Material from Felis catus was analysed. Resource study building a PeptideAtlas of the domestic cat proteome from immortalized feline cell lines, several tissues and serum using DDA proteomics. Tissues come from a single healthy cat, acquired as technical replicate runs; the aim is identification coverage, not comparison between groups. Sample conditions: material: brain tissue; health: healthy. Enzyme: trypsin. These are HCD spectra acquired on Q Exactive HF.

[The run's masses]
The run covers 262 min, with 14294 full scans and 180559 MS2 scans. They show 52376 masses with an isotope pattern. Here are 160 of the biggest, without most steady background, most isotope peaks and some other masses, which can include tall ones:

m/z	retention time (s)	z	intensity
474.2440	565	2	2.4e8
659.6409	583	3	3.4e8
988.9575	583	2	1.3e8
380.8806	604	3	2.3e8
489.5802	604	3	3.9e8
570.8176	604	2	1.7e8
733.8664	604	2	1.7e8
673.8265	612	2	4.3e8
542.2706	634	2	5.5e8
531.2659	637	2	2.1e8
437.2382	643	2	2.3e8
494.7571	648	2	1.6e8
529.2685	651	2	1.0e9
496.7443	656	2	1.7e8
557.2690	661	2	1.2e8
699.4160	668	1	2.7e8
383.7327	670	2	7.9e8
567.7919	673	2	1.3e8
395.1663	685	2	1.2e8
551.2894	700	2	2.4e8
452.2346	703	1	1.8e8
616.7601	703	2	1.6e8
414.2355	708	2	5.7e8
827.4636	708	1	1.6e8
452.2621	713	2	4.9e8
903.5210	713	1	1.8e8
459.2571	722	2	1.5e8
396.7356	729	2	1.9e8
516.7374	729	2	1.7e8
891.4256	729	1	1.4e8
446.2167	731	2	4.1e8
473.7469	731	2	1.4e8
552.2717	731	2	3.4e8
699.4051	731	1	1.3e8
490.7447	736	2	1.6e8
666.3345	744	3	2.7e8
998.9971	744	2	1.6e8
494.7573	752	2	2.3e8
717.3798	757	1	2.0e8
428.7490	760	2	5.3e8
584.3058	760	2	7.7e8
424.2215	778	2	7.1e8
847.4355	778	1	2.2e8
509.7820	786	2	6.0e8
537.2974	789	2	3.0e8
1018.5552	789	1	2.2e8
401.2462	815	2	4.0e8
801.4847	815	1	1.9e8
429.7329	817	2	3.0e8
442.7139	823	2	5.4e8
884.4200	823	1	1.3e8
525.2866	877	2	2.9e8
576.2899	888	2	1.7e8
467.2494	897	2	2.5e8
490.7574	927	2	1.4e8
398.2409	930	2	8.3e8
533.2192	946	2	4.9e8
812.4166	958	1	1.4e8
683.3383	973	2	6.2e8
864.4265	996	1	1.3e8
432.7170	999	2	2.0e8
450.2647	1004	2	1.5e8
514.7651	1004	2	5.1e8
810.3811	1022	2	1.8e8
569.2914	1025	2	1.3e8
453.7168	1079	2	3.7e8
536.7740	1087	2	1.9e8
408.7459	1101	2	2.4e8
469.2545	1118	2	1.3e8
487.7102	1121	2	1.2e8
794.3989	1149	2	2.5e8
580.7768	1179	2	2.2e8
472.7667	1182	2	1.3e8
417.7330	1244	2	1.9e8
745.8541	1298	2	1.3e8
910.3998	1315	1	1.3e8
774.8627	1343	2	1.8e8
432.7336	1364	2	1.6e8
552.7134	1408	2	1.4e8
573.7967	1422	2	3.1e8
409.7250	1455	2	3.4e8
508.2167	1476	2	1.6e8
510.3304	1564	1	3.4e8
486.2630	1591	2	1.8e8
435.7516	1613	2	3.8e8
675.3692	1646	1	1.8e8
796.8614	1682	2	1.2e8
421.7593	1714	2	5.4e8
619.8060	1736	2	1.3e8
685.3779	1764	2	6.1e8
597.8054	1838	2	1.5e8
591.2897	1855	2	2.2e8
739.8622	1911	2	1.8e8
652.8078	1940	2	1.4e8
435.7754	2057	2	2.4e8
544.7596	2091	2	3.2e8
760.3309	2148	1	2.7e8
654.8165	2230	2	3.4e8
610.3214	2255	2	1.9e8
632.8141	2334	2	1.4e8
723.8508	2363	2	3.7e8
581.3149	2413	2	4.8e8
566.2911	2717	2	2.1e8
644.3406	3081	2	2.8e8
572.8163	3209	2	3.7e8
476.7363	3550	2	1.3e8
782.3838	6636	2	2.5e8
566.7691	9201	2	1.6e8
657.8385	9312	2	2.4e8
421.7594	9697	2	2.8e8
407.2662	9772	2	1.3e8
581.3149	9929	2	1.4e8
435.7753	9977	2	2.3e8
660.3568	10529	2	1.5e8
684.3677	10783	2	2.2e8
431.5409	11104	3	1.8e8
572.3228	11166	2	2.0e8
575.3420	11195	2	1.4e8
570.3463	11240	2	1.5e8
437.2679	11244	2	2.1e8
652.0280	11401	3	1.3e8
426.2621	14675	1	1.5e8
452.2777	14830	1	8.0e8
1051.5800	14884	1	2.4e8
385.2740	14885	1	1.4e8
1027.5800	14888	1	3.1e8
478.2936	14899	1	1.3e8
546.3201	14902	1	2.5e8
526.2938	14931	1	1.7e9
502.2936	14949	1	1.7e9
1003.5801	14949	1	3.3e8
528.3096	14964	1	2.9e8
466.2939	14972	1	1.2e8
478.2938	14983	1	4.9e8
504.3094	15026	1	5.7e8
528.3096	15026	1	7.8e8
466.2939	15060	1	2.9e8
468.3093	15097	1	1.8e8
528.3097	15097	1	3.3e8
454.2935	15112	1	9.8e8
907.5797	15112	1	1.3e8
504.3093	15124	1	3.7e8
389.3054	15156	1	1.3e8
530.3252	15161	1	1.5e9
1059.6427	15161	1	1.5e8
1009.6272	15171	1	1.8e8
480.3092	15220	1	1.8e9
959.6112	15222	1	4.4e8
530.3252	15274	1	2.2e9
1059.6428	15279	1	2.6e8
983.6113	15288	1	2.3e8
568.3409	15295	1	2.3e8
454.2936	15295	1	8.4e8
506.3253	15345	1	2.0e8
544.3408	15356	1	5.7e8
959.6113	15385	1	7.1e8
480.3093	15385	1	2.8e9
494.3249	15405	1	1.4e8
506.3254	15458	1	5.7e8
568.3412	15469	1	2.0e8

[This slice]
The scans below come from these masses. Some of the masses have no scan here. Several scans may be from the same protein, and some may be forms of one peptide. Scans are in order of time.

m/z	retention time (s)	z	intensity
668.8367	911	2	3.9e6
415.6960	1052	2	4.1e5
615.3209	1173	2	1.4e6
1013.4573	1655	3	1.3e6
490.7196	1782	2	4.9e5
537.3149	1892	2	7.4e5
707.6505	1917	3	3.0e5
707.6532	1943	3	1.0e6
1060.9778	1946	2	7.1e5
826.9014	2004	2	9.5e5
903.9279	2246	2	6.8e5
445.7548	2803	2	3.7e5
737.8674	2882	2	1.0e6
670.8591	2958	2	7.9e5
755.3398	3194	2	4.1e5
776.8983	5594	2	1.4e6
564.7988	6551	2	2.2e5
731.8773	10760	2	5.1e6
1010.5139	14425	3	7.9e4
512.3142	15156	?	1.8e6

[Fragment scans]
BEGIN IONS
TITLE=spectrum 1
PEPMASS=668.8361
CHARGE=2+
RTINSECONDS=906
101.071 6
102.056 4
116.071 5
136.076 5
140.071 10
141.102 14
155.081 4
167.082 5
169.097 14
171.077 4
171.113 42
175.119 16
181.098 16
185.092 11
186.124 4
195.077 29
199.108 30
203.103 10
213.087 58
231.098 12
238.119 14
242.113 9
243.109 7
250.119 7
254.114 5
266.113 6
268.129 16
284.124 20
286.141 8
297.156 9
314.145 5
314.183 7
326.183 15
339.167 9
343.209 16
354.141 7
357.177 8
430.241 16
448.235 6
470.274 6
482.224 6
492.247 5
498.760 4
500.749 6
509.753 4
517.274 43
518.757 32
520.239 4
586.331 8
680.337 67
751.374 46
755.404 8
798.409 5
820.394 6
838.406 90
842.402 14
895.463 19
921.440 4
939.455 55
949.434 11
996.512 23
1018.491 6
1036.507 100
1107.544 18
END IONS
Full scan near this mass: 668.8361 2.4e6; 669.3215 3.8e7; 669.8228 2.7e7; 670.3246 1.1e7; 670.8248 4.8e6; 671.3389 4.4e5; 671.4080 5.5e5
Possible sequences: {"GAGGAQPPDSPAGVR": 0.90}
Fragment assignments: 101.071 -> a2; 175.119 -> y1; 243.109 -> b4; 314.145 -> b5; 314.183 -> y3-NH3; 448.235 -> y9 2+; 586.331 -> y6; 798.409 -> y8; 895.463 -> y9

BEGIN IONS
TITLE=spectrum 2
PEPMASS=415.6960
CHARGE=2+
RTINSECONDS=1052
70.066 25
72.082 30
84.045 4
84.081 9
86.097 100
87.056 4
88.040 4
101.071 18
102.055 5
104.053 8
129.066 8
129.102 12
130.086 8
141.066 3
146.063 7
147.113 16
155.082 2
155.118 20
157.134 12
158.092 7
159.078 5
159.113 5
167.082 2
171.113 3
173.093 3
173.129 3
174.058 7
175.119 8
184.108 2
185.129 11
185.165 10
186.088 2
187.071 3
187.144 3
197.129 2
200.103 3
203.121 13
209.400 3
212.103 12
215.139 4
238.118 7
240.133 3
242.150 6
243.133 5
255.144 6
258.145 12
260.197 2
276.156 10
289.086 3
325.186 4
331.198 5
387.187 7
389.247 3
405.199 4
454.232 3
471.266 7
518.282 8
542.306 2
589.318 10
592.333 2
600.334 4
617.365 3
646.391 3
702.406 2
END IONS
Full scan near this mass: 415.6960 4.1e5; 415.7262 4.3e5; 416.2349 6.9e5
Possible sequences: {"[Acetyl]-MDAGAAPR": 0.75}
Fragment assignments: 70.066 -> P immonium; 88.040 -> D immonium; 104.053 -> M immonium; 146.063 -> a1; 158.092 -> y1-NH3; 174.058 -> b1; 175.119 -> y1; 255.144 -> y2-NH3; 289.086 -> b2; 471.266 -> y5; 542.306 -> y6

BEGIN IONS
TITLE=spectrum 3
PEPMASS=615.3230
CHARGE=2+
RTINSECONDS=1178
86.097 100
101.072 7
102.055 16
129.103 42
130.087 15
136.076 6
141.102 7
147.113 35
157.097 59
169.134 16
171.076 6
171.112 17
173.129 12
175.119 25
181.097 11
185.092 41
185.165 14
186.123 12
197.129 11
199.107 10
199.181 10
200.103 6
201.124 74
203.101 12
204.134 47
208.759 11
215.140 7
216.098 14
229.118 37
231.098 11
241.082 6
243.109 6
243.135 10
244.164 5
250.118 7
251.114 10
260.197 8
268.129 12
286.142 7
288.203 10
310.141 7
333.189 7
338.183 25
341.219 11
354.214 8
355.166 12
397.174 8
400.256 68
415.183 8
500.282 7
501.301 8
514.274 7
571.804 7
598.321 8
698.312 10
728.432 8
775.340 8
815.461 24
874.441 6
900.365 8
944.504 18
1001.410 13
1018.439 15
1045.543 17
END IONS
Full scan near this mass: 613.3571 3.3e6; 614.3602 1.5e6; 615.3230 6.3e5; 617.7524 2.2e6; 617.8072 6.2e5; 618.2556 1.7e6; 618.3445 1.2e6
Possible sequences: {"SPTESINTPVGK": 0.99}
Fragment assignments: 86.097 -> L/I immonium; 102.055 -> E immonium; 129.103 -> y1-H2O; 130.087 -> y1-NH3; 147.113 -> y1; 157.097 -> a2; 169.134 -> int. PV-CO; 171.112 -> int. PT-CO; 173.129 -> int. SI-CO; 181.097 -> int. PT-H2O; 185.092 -> b2; 186.123 -> y2-H2O; 197.129 -> int. PV; 199.107 -> int. PT; 201.124 -> int. SI; 203.101 -> int. TE-CO; 204.134 -> y2; 216.098 -> int. NT; 231.098 -> int. TE; 268.129 -> b3-H2O; 286.142 -> b3; 397.174 -> b4-H2O; 400.256 -> y4; 415.183 -> b4; 501.301 -> y5; 514.274 -> y10-H2O 2+; 571.804 -> y11 2+; 598.321 -> y6-NH3; 728.432 -> y7; 815.461 -> y8; 944.504 -> y9; 1045.543 -> y10

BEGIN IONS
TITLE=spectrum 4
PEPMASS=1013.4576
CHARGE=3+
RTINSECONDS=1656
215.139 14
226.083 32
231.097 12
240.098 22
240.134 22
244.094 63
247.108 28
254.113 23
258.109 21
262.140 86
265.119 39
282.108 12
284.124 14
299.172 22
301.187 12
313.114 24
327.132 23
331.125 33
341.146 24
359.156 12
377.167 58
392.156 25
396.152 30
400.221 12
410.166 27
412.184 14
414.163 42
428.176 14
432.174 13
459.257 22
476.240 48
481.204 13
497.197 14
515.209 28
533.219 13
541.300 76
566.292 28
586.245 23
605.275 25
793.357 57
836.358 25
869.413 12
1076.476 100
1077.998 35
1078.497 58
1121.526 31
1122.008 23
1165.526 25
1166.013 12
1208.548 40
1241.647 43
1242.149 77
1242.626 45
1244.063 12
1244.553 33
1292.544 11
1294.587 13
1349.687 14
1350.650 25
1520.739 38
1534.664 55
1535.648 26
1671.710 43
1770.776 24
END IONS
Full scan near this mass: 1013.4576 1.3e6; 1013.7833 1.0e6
Possible sequences: {"SSSSTTASSSPSTVVHGANSEPADSTEVDDK as its M+1 isotope": 0.99}
Fragment assignments: 231.097 -> int. TE; 244.094 -> b3-H2O; 262.140 -> y2; 284.124 -> int. PAD; 331.125 -> b4-H2O; 359.156 -> y3-H2O; 377.167 -> y3; 428.176 -> int. NSEP; 432.174 -> b5-H2O; 476.240 -> y4; 481.204 -> y9-H2O 2+; 533.219 -> b6-H2O; 605.275 -> y5; 793.357 -> y7; 836.358 -> y16 2+; 1076.476 -> y10; 1077.998 -> y21 2+; 1078.497 -> y21 2+ isotope; 1208.548 -> y24 2+; 1244.063 -> y25 2+; 1292.544 -> y12; 1294.587 -> y26 2+; 1534.664 -> y15; 1671.710 -> y16; 1770.776 -> y17

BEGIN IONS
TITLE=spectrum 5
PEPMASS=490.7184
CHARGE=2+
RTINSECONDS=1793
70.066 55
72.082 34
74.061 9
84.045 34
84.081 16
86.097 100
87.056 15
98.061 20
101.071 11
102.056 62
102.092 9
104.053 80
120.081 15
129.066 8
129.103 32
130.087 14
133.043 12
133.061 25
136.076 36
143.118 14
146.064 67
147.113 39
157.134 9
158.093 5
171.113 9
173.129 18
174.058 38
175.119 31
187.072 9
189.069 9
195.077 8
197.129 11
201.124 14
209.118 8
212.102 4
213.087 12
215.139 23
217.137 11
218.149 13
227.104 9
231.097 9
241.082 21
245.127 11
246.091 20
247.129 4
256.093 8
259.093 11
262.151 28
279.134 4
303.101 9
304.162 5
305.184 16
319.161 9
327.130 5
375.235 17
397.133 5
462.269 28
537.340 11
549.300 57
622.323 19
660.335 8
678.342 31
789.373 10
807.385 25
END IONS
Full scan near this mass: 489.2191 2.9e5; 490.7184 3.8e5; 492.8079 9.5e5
Possible sequences: {"[Acetyl]-MEESSLSR": 0.99}
Fragment assignments: 84.045 -> E-H2O immonium; 86.097 -> L/I immonium; 102.056 -> E immonium; 104.053 -> M immonium; 146.064 -> a1; 158.093 -> y1-NH3; 173.129 -> int. SL-CO; 174.058 -> b1; 175.119 -> y1; 201.124 -> int. SL; 231.097 -> int. EE-CO; 241.082 -> int. EE-H2O; 245.127 -> y2-NH3; 259.093 -> int. EE; 262.151 -> y2; 303.101 -> b2; 375.235 -> y3; 462.269 -> y4; 549.300 -> y5; 660.335 -> y6-H2O; 678.342 -> y6; 789.373 -> y7-H2O; 807.385 -> y7

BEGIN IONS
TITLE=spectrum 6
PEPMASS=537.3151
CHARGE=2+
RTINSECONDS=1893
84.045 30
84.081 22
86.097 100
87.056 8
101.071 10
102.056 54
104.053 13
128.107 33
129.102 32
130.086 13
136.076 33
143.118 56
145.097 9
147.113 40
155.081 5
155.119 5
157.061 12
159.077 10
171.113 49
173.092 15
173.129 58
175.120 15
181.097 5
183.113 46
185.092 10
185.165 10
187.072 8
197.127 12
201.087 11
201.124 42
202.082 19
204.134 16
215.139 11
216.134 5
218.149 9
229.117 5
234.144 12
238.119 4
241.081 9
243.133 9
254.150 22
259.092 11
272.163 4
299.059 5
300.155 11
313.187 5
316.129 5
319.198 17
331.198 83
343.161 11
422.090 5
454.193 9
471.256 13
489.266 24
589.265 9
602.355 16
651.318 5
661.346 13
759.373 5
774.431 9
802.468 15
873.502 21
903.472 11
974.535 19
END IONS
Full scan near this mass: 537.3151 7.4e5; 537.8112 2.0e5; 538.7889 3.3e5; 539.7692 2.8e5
Possible sequences: {"VTASLLGTPSK": 0.99}
Fragment assignments: 84.081 -> K-NH3 immonium; 86.097 -> L/I immonium; 129.102 -> y1-H2O; 130.086 -> y1-NH3; 143.118 -> int. LG-CO; 145.097 -> int. TA-CO; 147.113 -> y1; 155.081 -> int. TA-H2O; 159.077 -> int. AS; 171.113 -> int. LG; 173.092 -> int. TA; 173.129 -> a2; 183.113 -> b2-H2O; 185.092 -> int. PS; 201.124 -> b2; 216.134 -> y2-H2O; 234.144 -> y2; 254.150 -> b3-H2O; 272.163 -> b3; 313.187 -> y3-H2O; 331.198 -> y3; 343.161 -> int. GTPS; 471.256 -> y5-H2O; 489.266 -> y5; 602.355 -> y6; 802.468 -> y8; 873.502 -> y9

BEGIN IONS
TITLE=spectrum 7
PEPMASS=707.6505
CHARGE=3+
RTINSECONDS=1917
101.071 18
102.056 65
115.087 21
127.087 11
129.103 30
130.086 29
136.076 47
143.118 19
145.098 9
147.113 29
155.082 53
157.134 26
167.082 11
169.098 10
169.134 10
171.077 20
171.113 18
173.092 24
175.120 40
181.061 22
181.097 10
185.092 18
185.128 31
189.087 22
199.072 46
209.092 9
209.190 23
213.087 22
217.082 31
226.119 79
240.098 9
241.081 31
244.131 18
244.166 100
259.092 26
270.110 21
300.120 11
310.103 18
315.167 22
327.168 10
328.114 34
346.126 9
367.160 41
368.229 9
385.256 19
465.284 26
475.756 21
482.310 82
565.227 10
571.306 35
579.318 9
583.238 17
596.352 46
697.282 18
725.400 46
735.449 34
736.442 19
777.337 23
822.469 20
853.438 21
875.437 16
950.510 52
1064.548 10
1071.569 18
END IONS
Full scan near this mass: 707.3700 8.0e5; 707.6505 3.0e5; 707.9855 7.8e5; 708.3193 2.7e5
Possible sequences: {"ESEEPGPDSENPQENPPLR": 0.99}
Fragment assignments: 101.071 -> Q immonium; 102.056 -> a1; 175.120 -> y1; 189.087 -> a2; 199.072 -> b2-H2O; 217.082 -> b2; 270.110 -> int. GPD; 300.120 -> int. PDS; 328.114 -> b3-H2O; 346.126 -> b3; 367.160 -> int. PGPD; 368.229 -> y3-NH3; 385.256 -> y3; 465.284 -> y4-NH3; 475.756 -> y8 2+; 482.310 -> y4; 583.238 -> int. PGPDSE; 596.352 -> y5; 725.400 -> y6; 950.510 -> y8; 1064.548 -> y9

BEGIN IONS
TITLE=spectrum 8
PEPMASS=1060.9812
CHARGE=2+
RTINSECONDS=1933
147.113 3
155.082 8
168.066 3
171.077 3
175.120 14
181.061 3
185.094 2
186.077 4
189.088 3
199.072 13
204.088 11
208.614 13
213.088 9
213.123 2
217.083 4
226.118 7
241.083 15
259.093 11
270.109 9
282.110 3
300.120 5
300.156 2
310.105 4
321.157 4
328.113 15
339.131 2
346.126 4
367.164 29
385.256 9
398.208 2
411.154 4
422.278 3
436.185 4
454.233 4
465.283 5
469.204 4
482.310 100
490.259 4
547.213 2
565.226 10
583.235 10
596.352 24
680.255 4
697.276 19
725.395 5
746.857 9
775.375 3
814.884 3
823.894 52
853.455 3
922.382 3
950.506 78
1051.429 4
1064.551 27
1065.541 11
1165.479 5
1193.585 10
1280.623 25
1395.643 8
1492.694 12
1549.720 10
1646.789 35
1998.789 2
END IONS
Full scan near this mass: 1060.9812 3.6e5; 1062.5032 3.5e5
The same neutral mass as scan 7, in a different charge state and at about the same time. Recurring here: scan 7's b3, y1, y3, y4, y5, y6, y8 and y9.
Possible sequences: {"ESEEPGPDSENPQENPPLR": 0.99}
Fragment assignments: 155.082 -> int. PG; 175.120 -> y1; 185.094 -> int. PD-CO; 189.088 -> a2; 199.072 -> b2-H2O; 213.088 -> int. PD; 217.083 -> b2; 226.118 -> int. PQ; 241.083 -> int. EE-H2O; 259.093 -> int. EE; 270.109 -> int. GPD; 282.110 -> int. PDS-H2O; 300.120 -> int. PDS; 328.113 -> b3-H2O; 346.126 -> b3; 367.164 -> int. PGPD; 385.256 -> y3; 465.283 -> y4-NH3; 469.204 -> int. ENPQ; 482.310 -> y4; 583.235 -> int. PGPDSE; 596.352 -> y5; 725.395 -> y6; 746.857 -> y13 2+; 775.375 -> y14 2+; 814.884 -> y15-H2O 2+; 823.894 -> y15 2+; 853.455 -> y7; 950.506 -> y8; 1064.551 -> y9; 1193.585 -> y10; 1280.623 -> y11; 1395.643 -> y12; 1492.694 -> y13; 1549.720 -> y14; 1646.789 -> y15

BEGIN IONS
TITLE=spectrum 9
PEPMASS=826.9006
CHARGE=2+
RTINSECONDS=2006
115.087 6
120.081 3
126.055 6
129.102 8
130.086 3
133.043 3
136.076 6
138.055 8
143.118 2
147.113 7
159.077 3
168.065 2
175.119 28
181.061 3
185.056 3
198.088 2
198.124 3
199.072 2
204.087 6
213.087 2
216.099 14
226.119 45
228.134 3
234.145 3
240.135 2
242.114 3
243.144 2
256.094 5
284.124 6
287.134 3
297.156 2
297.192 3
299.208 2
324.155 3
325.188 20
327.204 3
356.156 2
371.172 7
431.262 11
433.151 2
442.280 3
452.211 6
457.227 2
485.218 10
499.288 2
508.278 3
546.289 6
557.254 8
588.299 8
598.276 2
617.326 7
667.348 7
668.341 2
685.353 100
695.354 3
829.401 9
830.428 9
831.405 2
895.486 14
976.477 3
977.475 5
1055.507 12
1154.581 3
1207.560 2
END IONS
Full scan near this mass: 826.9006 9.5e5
Possible sequences: {"DSAPQVC[Carbamidomethyl]PIPPEQSK": 0.99}
Fragment assignments: 129.102 -> y1-H2O; 130.086 -> y1-NH3; 133.043 -> C(cam) immonium; 147.113 -> y1; 185.056 -> b2-H2O; 234.145 -> y2; 256.094 -> b3-H2O; 297.156 -> int. APQ; 324.155 -> int. PPE; 325.188 -> int. PQV; 371.172 -> int. C[Carbamidomethyl]PI; 452.211 -> int. PPEQ; 485.218 -> int. PQVC[Carbamidomethyl]; 588.299 -> y5; 598.276 -> b6; 667.348 -> y6-H2O; 685.353 -> y6; 695.354 -> int. PQVC[Carbamidomethyl]PI; 895.486 -> y8; 1055.507 -> y9; 1154.581 -> y10

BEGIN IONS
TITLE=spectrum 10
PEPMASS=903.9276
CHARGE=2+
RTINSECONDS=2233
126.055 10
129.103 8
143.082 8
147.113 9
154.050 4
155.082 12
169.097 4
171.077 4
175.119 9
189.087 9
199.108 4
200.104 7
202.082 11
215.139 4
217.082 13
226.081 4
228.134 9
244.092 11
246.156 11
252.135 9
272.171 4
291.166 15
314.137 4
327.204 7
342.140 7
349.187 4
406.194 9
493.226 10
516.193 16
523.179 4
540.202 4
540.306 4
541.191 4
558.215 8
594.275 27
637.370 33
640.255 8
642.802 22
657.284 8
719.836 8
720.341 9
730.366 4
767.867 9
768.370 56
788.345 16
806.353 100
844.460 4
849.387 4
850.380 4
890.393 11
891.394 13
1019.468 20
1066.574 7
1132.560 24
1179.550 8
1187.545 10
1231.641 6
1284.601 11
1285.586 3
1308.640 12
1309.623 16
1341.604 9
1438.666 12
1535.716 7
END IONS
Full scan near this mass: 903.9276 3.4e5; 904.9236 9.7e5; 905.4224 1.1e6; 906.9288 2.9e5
Possible sequences: {"SENSGTVLNVPDTSDGSK": 0.99}
Fragment assignments: 129.103 -> y1-H2O; 147.113 -> y1; 189.087 -> a2; 217.082 -> b2; 291.166 -> y3; 314.137 -> int. PDT; 327.204 -> int. VLN; 406.194 -> y4; 493.226 -> y5; 516.193 -> int. PDTSD; 558.215 -> b6-H2O; 594.275 -> y6; 657.284 -> b7-H2O; 788.345 -> y8-H2O; 806.353 -> y8; 1019.468 -> y10; 1132.560 -> y11

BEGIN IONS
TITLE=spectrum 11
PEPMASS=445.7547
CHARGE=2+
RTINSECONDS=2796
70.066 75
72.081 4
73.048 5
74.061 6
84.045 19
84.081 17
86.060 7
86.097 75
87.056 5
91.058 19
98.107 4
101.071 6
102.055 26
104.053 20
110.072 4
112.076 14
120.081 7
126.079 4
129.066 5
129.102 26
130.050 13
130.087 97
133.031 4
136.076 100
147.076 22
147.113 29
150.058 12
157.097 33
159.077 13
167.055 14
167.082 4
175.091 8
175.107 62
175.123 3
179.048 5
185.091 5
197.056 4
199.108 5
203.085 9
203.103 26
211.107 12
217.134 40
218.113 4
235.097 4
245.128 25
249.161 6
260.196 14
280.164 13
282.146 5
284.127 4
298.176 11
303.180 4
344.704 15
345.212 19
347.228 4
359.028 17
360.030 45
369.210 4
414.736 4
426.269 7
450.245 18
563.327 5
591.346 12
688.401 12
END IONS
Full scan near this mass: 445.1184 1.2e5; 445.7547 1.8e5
Possible sequences: {"TTPFPSLK": 0.98}
Fragment assignments: 70.066 -> P immonium; 74.061 -> a1; 84.081 -> K-NH3 immonium; 86.097 -> L/I immonium; 120.081 -> F immonium; 129.102 -> y1-H2O; 130.087 -> y1-NH3; 147.113 -> y1; 175.107 -> a2; 185.091 -> b2-H2O; 199.108 -> int. TP; 203.103 -> b2; 217.134 -> int. PF-CO; 245.128 -> int. PF; 260.196 -> y2; 280.164 -> int. PSL-H2O; 282.146 -> b3-H2O; 298.176 -> int. PSL; 344.704 -> y6 2+; 347.228 -> y3; 426.269 -> y4-H2O; 591.346 -> y5; 688.401 -> y6

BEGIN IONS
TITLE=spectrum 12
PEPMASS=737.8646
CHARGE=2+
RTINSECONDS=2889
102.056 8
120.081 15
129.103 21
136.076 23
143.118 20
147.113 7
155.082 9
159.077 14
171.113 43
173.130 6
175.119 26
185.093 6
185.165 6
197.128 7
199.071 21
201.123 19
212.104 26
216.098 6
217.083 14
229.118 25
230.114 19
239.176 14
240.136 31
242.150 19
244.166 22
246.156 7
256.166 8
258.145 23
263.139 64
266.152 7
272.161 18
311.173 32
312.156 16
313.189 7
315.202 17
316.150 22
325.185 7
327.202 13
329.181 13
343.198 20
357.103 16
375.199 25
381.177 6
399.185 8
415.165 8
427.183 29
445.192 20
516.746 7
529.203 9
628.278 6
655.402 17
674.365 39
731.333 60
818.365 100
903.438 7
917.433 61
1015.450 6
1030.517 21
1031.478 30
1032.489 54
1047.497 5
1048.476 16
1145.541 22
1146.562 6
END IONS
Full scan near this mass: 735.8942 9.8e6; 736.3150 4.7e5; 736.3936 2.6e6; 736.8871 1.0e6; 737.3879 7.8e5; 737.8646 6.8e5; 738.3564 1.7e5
Possible sequences: {"ESLDLVSPSGDEAR": 0.99}
Fragment assignments: 102.056 -> a1; 175.119 -> y1; 199.071 -> b2-H2O; 217.083 -> b2; 246.156 -> y2; 312.156 -> b3-H2O; 316.150 -> int. SLD; 375.199 -> y3; 427.183 -> b4-H2O; 445.192 -> b4; 731.333 -> y7; 818.365 -> y8; 917.433 -> y9; 1030.517 -> y10; 1145.541 -> y11

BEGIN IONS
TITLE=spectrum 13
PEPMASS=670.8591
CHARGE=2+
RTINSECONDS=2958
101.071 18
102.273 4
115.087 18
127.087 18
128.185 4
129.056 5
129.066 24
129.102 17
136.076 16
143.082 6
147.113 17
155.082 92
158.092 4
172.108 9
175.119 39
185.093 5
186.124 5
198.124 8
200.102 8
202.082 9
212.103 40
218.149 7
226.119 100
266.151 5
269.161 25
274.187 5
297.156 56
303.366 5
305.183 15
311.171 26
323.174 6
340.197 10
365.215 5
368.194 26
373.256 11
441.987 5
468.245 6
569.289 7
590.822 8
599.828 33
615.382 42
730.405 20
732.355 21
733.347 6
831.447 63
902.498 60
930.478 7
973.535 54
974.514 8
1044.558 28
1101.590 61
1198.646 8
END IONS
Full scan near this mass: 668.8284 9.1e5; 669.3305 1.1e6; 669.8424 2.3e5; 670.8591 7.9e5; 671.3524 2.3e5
Possible sequences: {"AAPGAAATDLEVVR": 0.99}
Fragment assignments: 115.087 -> a2; 127.087 -> int. PG-CO; 143.082 -> b2; 155.082 -> int. PG; 158.092 -> y1-NH3; 175.119 -> y1; 226.119 -> int. APG; 269.161 -> a4; 274.187 -> y2; 297.156 -> b4; 340.197 -> a5; 368.194 -> b5; 373.256 -> y3; 590.822 -> y12-H2O 2+; 599.828 -> y12 2+; 615.382 -> y5; 730.405 -> y6; 831.447 -> y7; 902.498 -> y8; 973.535 -> y9; 1044.558 -> y10; 1101.590 -> y11; 1198.646 -> y12
Likely interfering peptide: GAAPNVVYTYTGK, charge 2, m/z 670.85; its peaks: 129.066 -> b2; 147.113 -> y1; 200.102 -> b3; 305.183 -> y3; 468.245 -> y4; 732.355 -> y6

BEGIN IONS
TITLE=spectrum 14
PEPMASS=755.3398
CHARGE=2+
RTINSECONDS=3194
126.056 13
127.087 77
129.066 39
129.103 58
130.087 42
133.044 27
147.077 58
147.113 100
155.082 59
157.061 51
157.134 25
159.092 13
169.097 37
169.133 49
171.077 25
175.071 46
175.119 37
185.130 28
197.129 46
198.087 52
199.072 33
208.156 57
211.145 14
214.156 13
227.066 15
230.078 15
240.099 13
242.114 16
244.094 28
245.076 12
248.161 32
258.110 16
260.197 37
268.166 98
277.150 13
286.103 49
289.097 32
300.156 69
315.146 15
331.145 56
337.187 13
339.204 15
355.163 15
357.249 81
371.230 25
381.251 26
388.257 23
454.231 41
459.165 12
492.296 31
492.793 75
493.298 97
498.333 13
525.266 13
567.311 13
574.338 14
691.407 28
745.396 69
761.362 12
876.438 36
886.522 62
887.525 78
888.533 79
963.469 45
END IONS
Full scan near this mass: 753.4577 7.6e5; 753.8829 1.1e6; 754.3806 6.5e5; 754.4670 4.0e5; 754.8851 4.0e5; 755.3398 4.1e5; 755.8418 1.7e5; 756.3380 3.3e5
Possible sequences: {"SSEDQSMGNWQIK": 0.99}
Fragment assignments: 129.103 -> y1-H2O; 130.087 -> y1-NH3; 147.077 -> a2; 147.113 -> y1; 157.061 -> b2-H2O; 159.092 -> W immonium; 175.071 -> b2; 260.197 -> y2; 286.103 -> b3-H2O; 371.230 -> y3-NH3; 388.257 -> y3; 574.338 -> y4; 745.396 -> y6; 876.438 -> y7; 963.469 -> y8

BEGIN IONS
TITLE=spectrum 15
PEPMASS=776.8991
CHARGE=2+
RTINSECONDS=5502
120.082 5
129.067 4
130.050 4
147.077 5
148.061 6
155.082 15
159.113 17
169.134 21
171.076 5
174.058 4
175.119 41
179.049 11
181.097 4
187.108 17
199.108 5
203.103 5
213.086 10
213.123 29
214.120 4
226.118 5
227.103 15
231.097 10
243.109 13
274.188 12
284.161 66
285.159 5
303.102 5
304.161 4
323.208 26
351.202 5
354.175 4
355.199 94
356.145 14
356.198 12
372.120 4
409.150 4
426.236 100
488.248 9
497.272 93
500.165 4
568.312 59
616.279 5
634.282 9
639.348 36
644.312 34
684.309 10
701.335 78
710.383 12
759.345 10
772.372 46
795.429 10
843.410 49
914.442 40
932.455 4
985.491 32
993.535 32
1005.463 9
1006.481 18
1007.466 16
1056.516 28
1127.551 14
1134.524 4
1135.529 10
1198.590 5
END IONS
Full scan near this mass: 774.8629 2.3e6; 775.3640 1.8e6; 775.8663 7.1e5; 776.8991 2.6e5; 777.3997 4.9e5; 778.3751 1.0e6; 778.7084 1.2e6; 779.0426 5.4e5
Possible sequences: {"[Acetyl]-AVAAAAAAAAAGPSGGGGGR": 0.99}
Fragment assignments: 129.067 -> int. AG; 155.082 -> int. GP; 175.119 -> y1; 213.123 -> b2; 214.120 -> int. AAA; 226.118 -> int. AGP; 284.161 -> b3; 285.159 -> int. AAAA; 355.199 -> b4; 426.236 -> b5; 497.272 -> b6; 568.312 -> b7; 639.348 -> b8; 644.312 -> y8; 684.309 -> y9-NH3; 701.335 -> y9; 710.383 -> b9; 772.372 -> y10; 843.410 -> y11; 914.442 -> y12; 985.491 -> y13; 1056.516 -> y14; 1127.551 -> y15; 1198.590 -> y16

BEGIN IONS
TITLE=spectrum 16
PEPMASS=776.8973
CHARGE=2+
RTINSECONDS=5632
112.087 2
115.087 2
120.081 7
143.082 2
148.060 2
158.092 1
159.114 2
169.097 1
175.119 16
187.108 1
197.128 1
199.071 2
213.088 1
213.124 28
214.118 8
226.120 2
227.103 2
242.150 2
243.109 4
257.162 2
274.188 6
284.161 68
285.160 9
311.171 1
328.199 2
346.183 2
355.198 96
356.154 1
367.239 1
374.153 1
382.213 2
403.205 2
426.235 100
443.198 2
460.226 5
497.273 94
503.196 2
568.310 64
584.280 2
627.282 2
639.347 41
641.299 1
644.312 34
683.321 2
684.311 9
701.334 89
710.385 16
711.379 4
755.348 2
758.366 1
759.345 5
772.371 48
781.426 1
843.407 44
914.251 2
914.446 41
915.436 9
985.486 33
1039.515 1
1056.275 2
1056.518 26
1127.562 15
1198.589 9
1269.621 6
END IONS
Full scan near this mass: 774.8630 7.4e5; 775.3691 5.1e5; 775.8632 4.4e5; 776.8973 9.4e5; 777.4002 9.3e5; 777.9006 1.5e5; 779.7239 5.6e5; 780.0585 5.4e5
Same precursor as scan 15, but 2 min later. The peaks in common include that scan's y9, y10, y11, y12, y13, y14, y15 and y16.
Possible sequences: {"[Acetyl]-AVAAAAAAAAAGPSGGGGGR": 0.99}
Fragment assignments: 112.087 -> R-NH3 immonium; 115.087 -> int. AA-CO; 143.082 -> int. AA; 158.092 -> y1-NH3; 175.119 -> y1; 213.124 -> b2; 214.118 -> int. AAA; 226.120 -> int. AGP; 242.150 -> int. VAA; 284.161 -> b3; 346.183 -> y4; 355.198 -> b4; 403.205 -> y5; 426.235 -> b5; 443.198 -> y6-NH3; 460.226 -> y6; 497.273 -> b6; 568.310 -> b7; 627.282 -> y8-NH3; 639.347 -> b8; 644.312 -> y8; 683.321 -> y9-H2O; 684.311 -> y9-NH3; 701.334 -> y9; 710.385 -> b9; 755.348 -> y10-NH3; 772.371 -> y10; 781.426 -> b10; 843.407 -> y11; 914.446 -> y12; 985.486 -> y13; 1056.518 -> y14; 1127.562 -> y15; 1198.589 -> y16; 1269.621 -> y17

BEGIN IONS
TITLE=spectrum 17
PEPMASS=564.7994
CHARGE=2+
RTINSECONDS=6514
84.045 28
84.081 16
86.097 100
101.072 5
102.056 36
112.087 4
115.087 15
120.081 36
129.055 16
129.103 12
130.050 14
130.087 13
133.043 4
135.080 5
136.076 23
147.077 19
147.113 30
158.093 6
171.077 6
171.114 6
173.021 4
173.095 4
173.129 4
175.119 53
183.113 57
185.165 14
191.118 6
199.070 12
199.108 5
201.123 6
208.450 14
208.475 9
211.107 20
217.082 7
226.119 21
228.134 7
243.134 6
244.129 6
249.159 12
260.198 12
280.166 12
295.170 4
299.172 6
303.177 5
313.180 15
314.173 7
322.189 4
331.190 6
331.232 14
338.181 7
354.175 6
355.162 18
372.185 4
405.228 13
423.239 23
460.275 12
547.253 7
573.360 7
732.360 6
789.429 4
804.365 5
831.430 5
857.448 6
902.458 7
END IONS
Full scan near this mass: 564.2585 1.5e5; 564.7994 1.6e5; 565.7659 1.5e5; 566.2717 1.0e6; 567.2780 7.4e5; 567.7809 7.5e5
Possible sequences: {"[Gln->pyro-Glu]-QVESELEALK": 0.99}
Fragment assignments: 84.045 -> a1; 84.081 -> K-NH3 immonium; 86.097 -> L/I immonium; 101.072 -> Q immonium; 102.056 -> E immonium; 129.103 -> y1-H2O; 130.087 -> y1-NH3; 147.113 -> y1; 183.113 -> a2; 211.107 -> b2; 260.198 -> y2; 331.232 -> y3; 460.275 -> y4; 573.360 -> y5; 789.429 -> y7

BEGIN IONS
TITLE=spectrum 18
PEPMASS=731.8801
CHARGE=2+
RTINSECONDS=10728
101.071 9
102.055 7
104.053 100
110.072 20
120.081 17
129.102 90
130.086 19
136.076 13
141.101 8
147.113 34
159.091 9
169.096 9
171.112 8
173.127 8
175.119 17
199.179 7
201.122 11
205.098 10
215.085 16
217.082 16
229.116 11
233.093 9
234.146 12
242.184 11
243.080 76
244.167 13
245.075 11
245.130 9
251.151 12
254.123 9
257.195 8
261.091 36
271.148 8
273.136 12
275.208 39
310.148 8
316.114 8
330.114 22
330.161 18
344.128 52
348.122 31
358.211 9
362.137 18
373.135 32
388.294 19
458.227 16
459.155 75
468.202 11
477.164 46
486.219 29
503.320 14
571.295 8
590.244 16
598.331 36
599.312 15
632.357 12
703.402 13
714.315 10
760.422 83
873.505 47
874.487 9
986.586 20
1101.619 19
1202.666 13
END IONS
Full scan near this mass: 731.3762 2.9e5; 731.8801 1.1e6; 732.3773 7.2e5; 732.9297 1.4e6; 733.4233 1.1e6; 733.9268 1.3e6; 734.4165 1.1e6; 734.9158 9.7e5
Possible sequences: {"[Acetyl]-SMTDLLGAEDIKK": 0.99}
Fragment assignments: 102.055 -> a1; 104.053 -> M immonium; 129.102 -> y1-H2O; 130.086 -> y1-NH3; 147.113 -> y1; 171.112 -> int. LG; 201.122 -> int. DL-CO; 217.082 -> int. TD; 229.116 -> int. DL; 233.093 -> a2; 243.080 -> b2-H2O; 245.075 -> int. ED; 261.091 -> b2; 275.208 -> y2; 316.114 -> int. AED; 330.114 -> int. MTD-H2O; 344.128 -> b3-H2O; 348.122 -> int. MTD; 362.137 -> b3; 373.135 -> int. GAED; 388.294 -> y3; 459.155 -> b4-H2O; 477.164 -> b4; 503.320 -> y4; 590.244 -> b5; 632.357 -> y5; 703.402 -> y6; 760.422 -> y7; 873.505 -> y8; 986.586 -> y9; 1101.619 -> y10; 1202.666 -> y11

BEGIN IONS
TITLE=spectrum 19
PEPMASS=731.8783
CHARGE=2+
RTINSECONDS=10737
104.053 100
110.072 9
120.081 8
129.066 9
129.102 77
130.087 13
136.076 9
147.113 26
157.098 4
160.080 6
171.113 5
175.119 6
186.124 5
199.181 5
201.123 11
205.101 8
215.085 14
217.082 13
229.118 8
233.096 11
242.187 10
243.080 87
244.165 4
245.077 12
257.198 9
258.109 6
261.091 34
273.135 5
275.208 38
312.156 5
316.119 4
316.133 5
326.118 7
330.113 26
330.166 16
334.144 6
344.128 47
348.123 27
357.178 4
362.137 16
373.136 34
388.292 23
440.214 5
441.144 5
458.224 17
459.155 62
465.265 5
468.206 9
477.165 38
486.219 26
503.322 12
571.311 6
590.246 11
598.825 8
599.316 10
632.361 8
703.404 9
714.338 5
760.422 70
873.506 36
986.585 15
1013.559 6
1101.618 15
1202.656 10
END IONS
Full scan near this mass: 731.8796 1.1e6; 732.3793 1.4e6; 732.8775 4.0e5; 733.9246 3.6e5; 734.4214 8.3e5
Same precursor as scan 18 and at about the same time. Recurring here: that scan's y4, y5, y6, y7, y8, y9, y10 and y11.
Possible sequences: {"[Acetyl]-SMTDLLGAEDIKK": 0.99}
Fragment assignments: 104.053 -> M immonium; 129.066 -> int. GA; 129.102 -> y1-H2O; 130.087 -> y1-NH3; 147.113 -> y1; 171.113 -> int. LG; 201.123 -> int. DL-CO; 217.082 -> int. TD; 229.118 -> int. DL; 233.096 -> a2; 242.187 -> int. IK; 243.080 -> b2-H2O; 245.077 -> int. ED; 257.198 -> y2-H2O; 258.109 -> int. GAE; 261.091 -> b2; 275.208 -> y2; 312.156 -> int. TDL-H2O; 330.113 -> int. MTD-H2O; 330.166 -> int. TDL; 334.144 -> a3; 344.128 -> b3-H2O; 348.123 -> int. MTD; 362.137 -> b3; 373.136 -> int. GAED; 388.292 -> y3; 459.155 -> b4-H2O; 477.165 -> b4; 503.322 -> y4; 590.246 -> b5; 632.361 -> y5; 703.404 -> y6; 760.422 -> y7; 873.506 -> y8; 986.585 -> y9; 1101.618 -> y10; 1202.656 -> y11

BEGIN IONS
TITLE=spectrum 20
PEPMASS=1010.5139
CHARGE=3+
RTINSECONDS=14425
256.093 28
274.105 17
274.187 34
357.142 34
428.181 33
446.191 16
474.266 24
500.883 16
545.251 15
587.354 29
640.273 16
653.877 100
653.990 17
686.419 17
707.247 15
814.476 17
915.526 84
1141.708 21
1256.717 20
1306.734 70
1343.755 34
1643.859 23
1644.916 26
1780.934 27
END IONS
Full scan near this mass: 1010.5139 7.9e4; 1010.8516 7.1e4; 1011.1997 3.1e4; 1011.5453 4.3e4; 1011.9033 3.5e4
Possible sequences: {"DSATAQAWFSAIHSNVSDLLTQVIAEVR": 0.90}
Fragment assignments: 256.093 -> b3-H2O; 274.105 -> b3; 274.187 -> y2; 357.142 -> b4-H2O; 428.181 -> b5-H2O; 446.191 -> b5; 474.266 -> y4; 587.354 -> y5; 686.419 -> y6; 814.476 -> y7; 915.526 -> y8; 1141.708 -> y10; 1256.717 -> y11; 1343.755 -> y12; 1780.934 -> y16

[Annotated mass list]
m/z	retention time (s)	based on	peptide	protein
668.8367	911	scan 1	GAGGAQPPDSPAGVR	SNTB1
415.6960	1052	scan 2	[Acetyl]-MDAGAAPR (uncertain)	PLCH2, if the peptide is right
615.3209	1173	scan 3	SPTESINTPVGK	MADD
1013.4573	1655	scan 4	SSSSTTASSSPSTVVHGANSEPADSTEVDDK as its M+1 isotope	MADD
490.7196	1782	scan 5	[Acetyl]-MEESSLSR	CALCOCO1
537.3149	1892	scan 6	VTASLLGTPSK	CDC42BPB
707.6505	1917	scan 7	ESEEPGPDSENPQENPPLR	MADD
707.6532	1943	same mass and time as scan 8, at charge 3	ESEEPGPDSENPQENPPLR	MADD
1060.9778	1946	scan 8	ESEEPGPDSENPQENPPLR	MADD
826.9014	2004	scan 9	DSAPQVC[Carbamidomethyl]PIPPEQSK	CDC42BPB
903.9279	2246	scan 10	SENSGTVLNVPDTSDGSK	CDC42BPB
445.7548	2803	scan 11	TTPFPSLK	MADD
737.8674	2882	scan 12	ESLDLVSPSGDEAR	PLCH2
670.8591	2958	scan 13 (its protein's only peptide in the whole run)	AAPGAAATDLEVVR	PIGS (rests on one peptide)
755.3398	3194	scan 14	SSEDQSMGNWQIK	LMNA
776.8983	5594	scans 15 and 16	[Acetyl]-AVAAAAAAAAAGPSGGGGGR	SNTB1
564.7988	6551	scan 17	[Gln->pyro-Glu]-QVESELEALK	CDC42BPB
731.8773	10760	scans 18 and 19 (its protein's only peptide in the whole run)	[Acetyl]-SMTDLLGAEDIKK	PVALB (rests on one peptide)
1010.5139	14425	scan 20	DSATAQAWFSAIHSNVSDLLTQVIAEVR	SNTB1
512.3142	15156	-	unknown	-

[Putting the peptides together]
- Scans 1, 15, 16 and 20: 3 peptides of Syntrophin beta 1 (SNTB1, A0ABI7Y0W7). These scans cover residues 2-21, 73-87 and 277-304 of its 533 residues.
- Scans 3, 4, 7, 8 and 11: 4 peptides of MAP kinase-activating death domain protein (MADD, A0ABI7YS92). These scans cover residues 681-730, 877-884 and 1059-1070 of its 1647 residues.
- Scans 6, 9, 10 and 17: 4 peptides of non-specific serine/threonine protein kinase (CDC42BPB, A0ABI7X6C2). These scans cover residues 656-665, 1070-1084, 1179-1189 and 1528-1545 of its 1712 residues.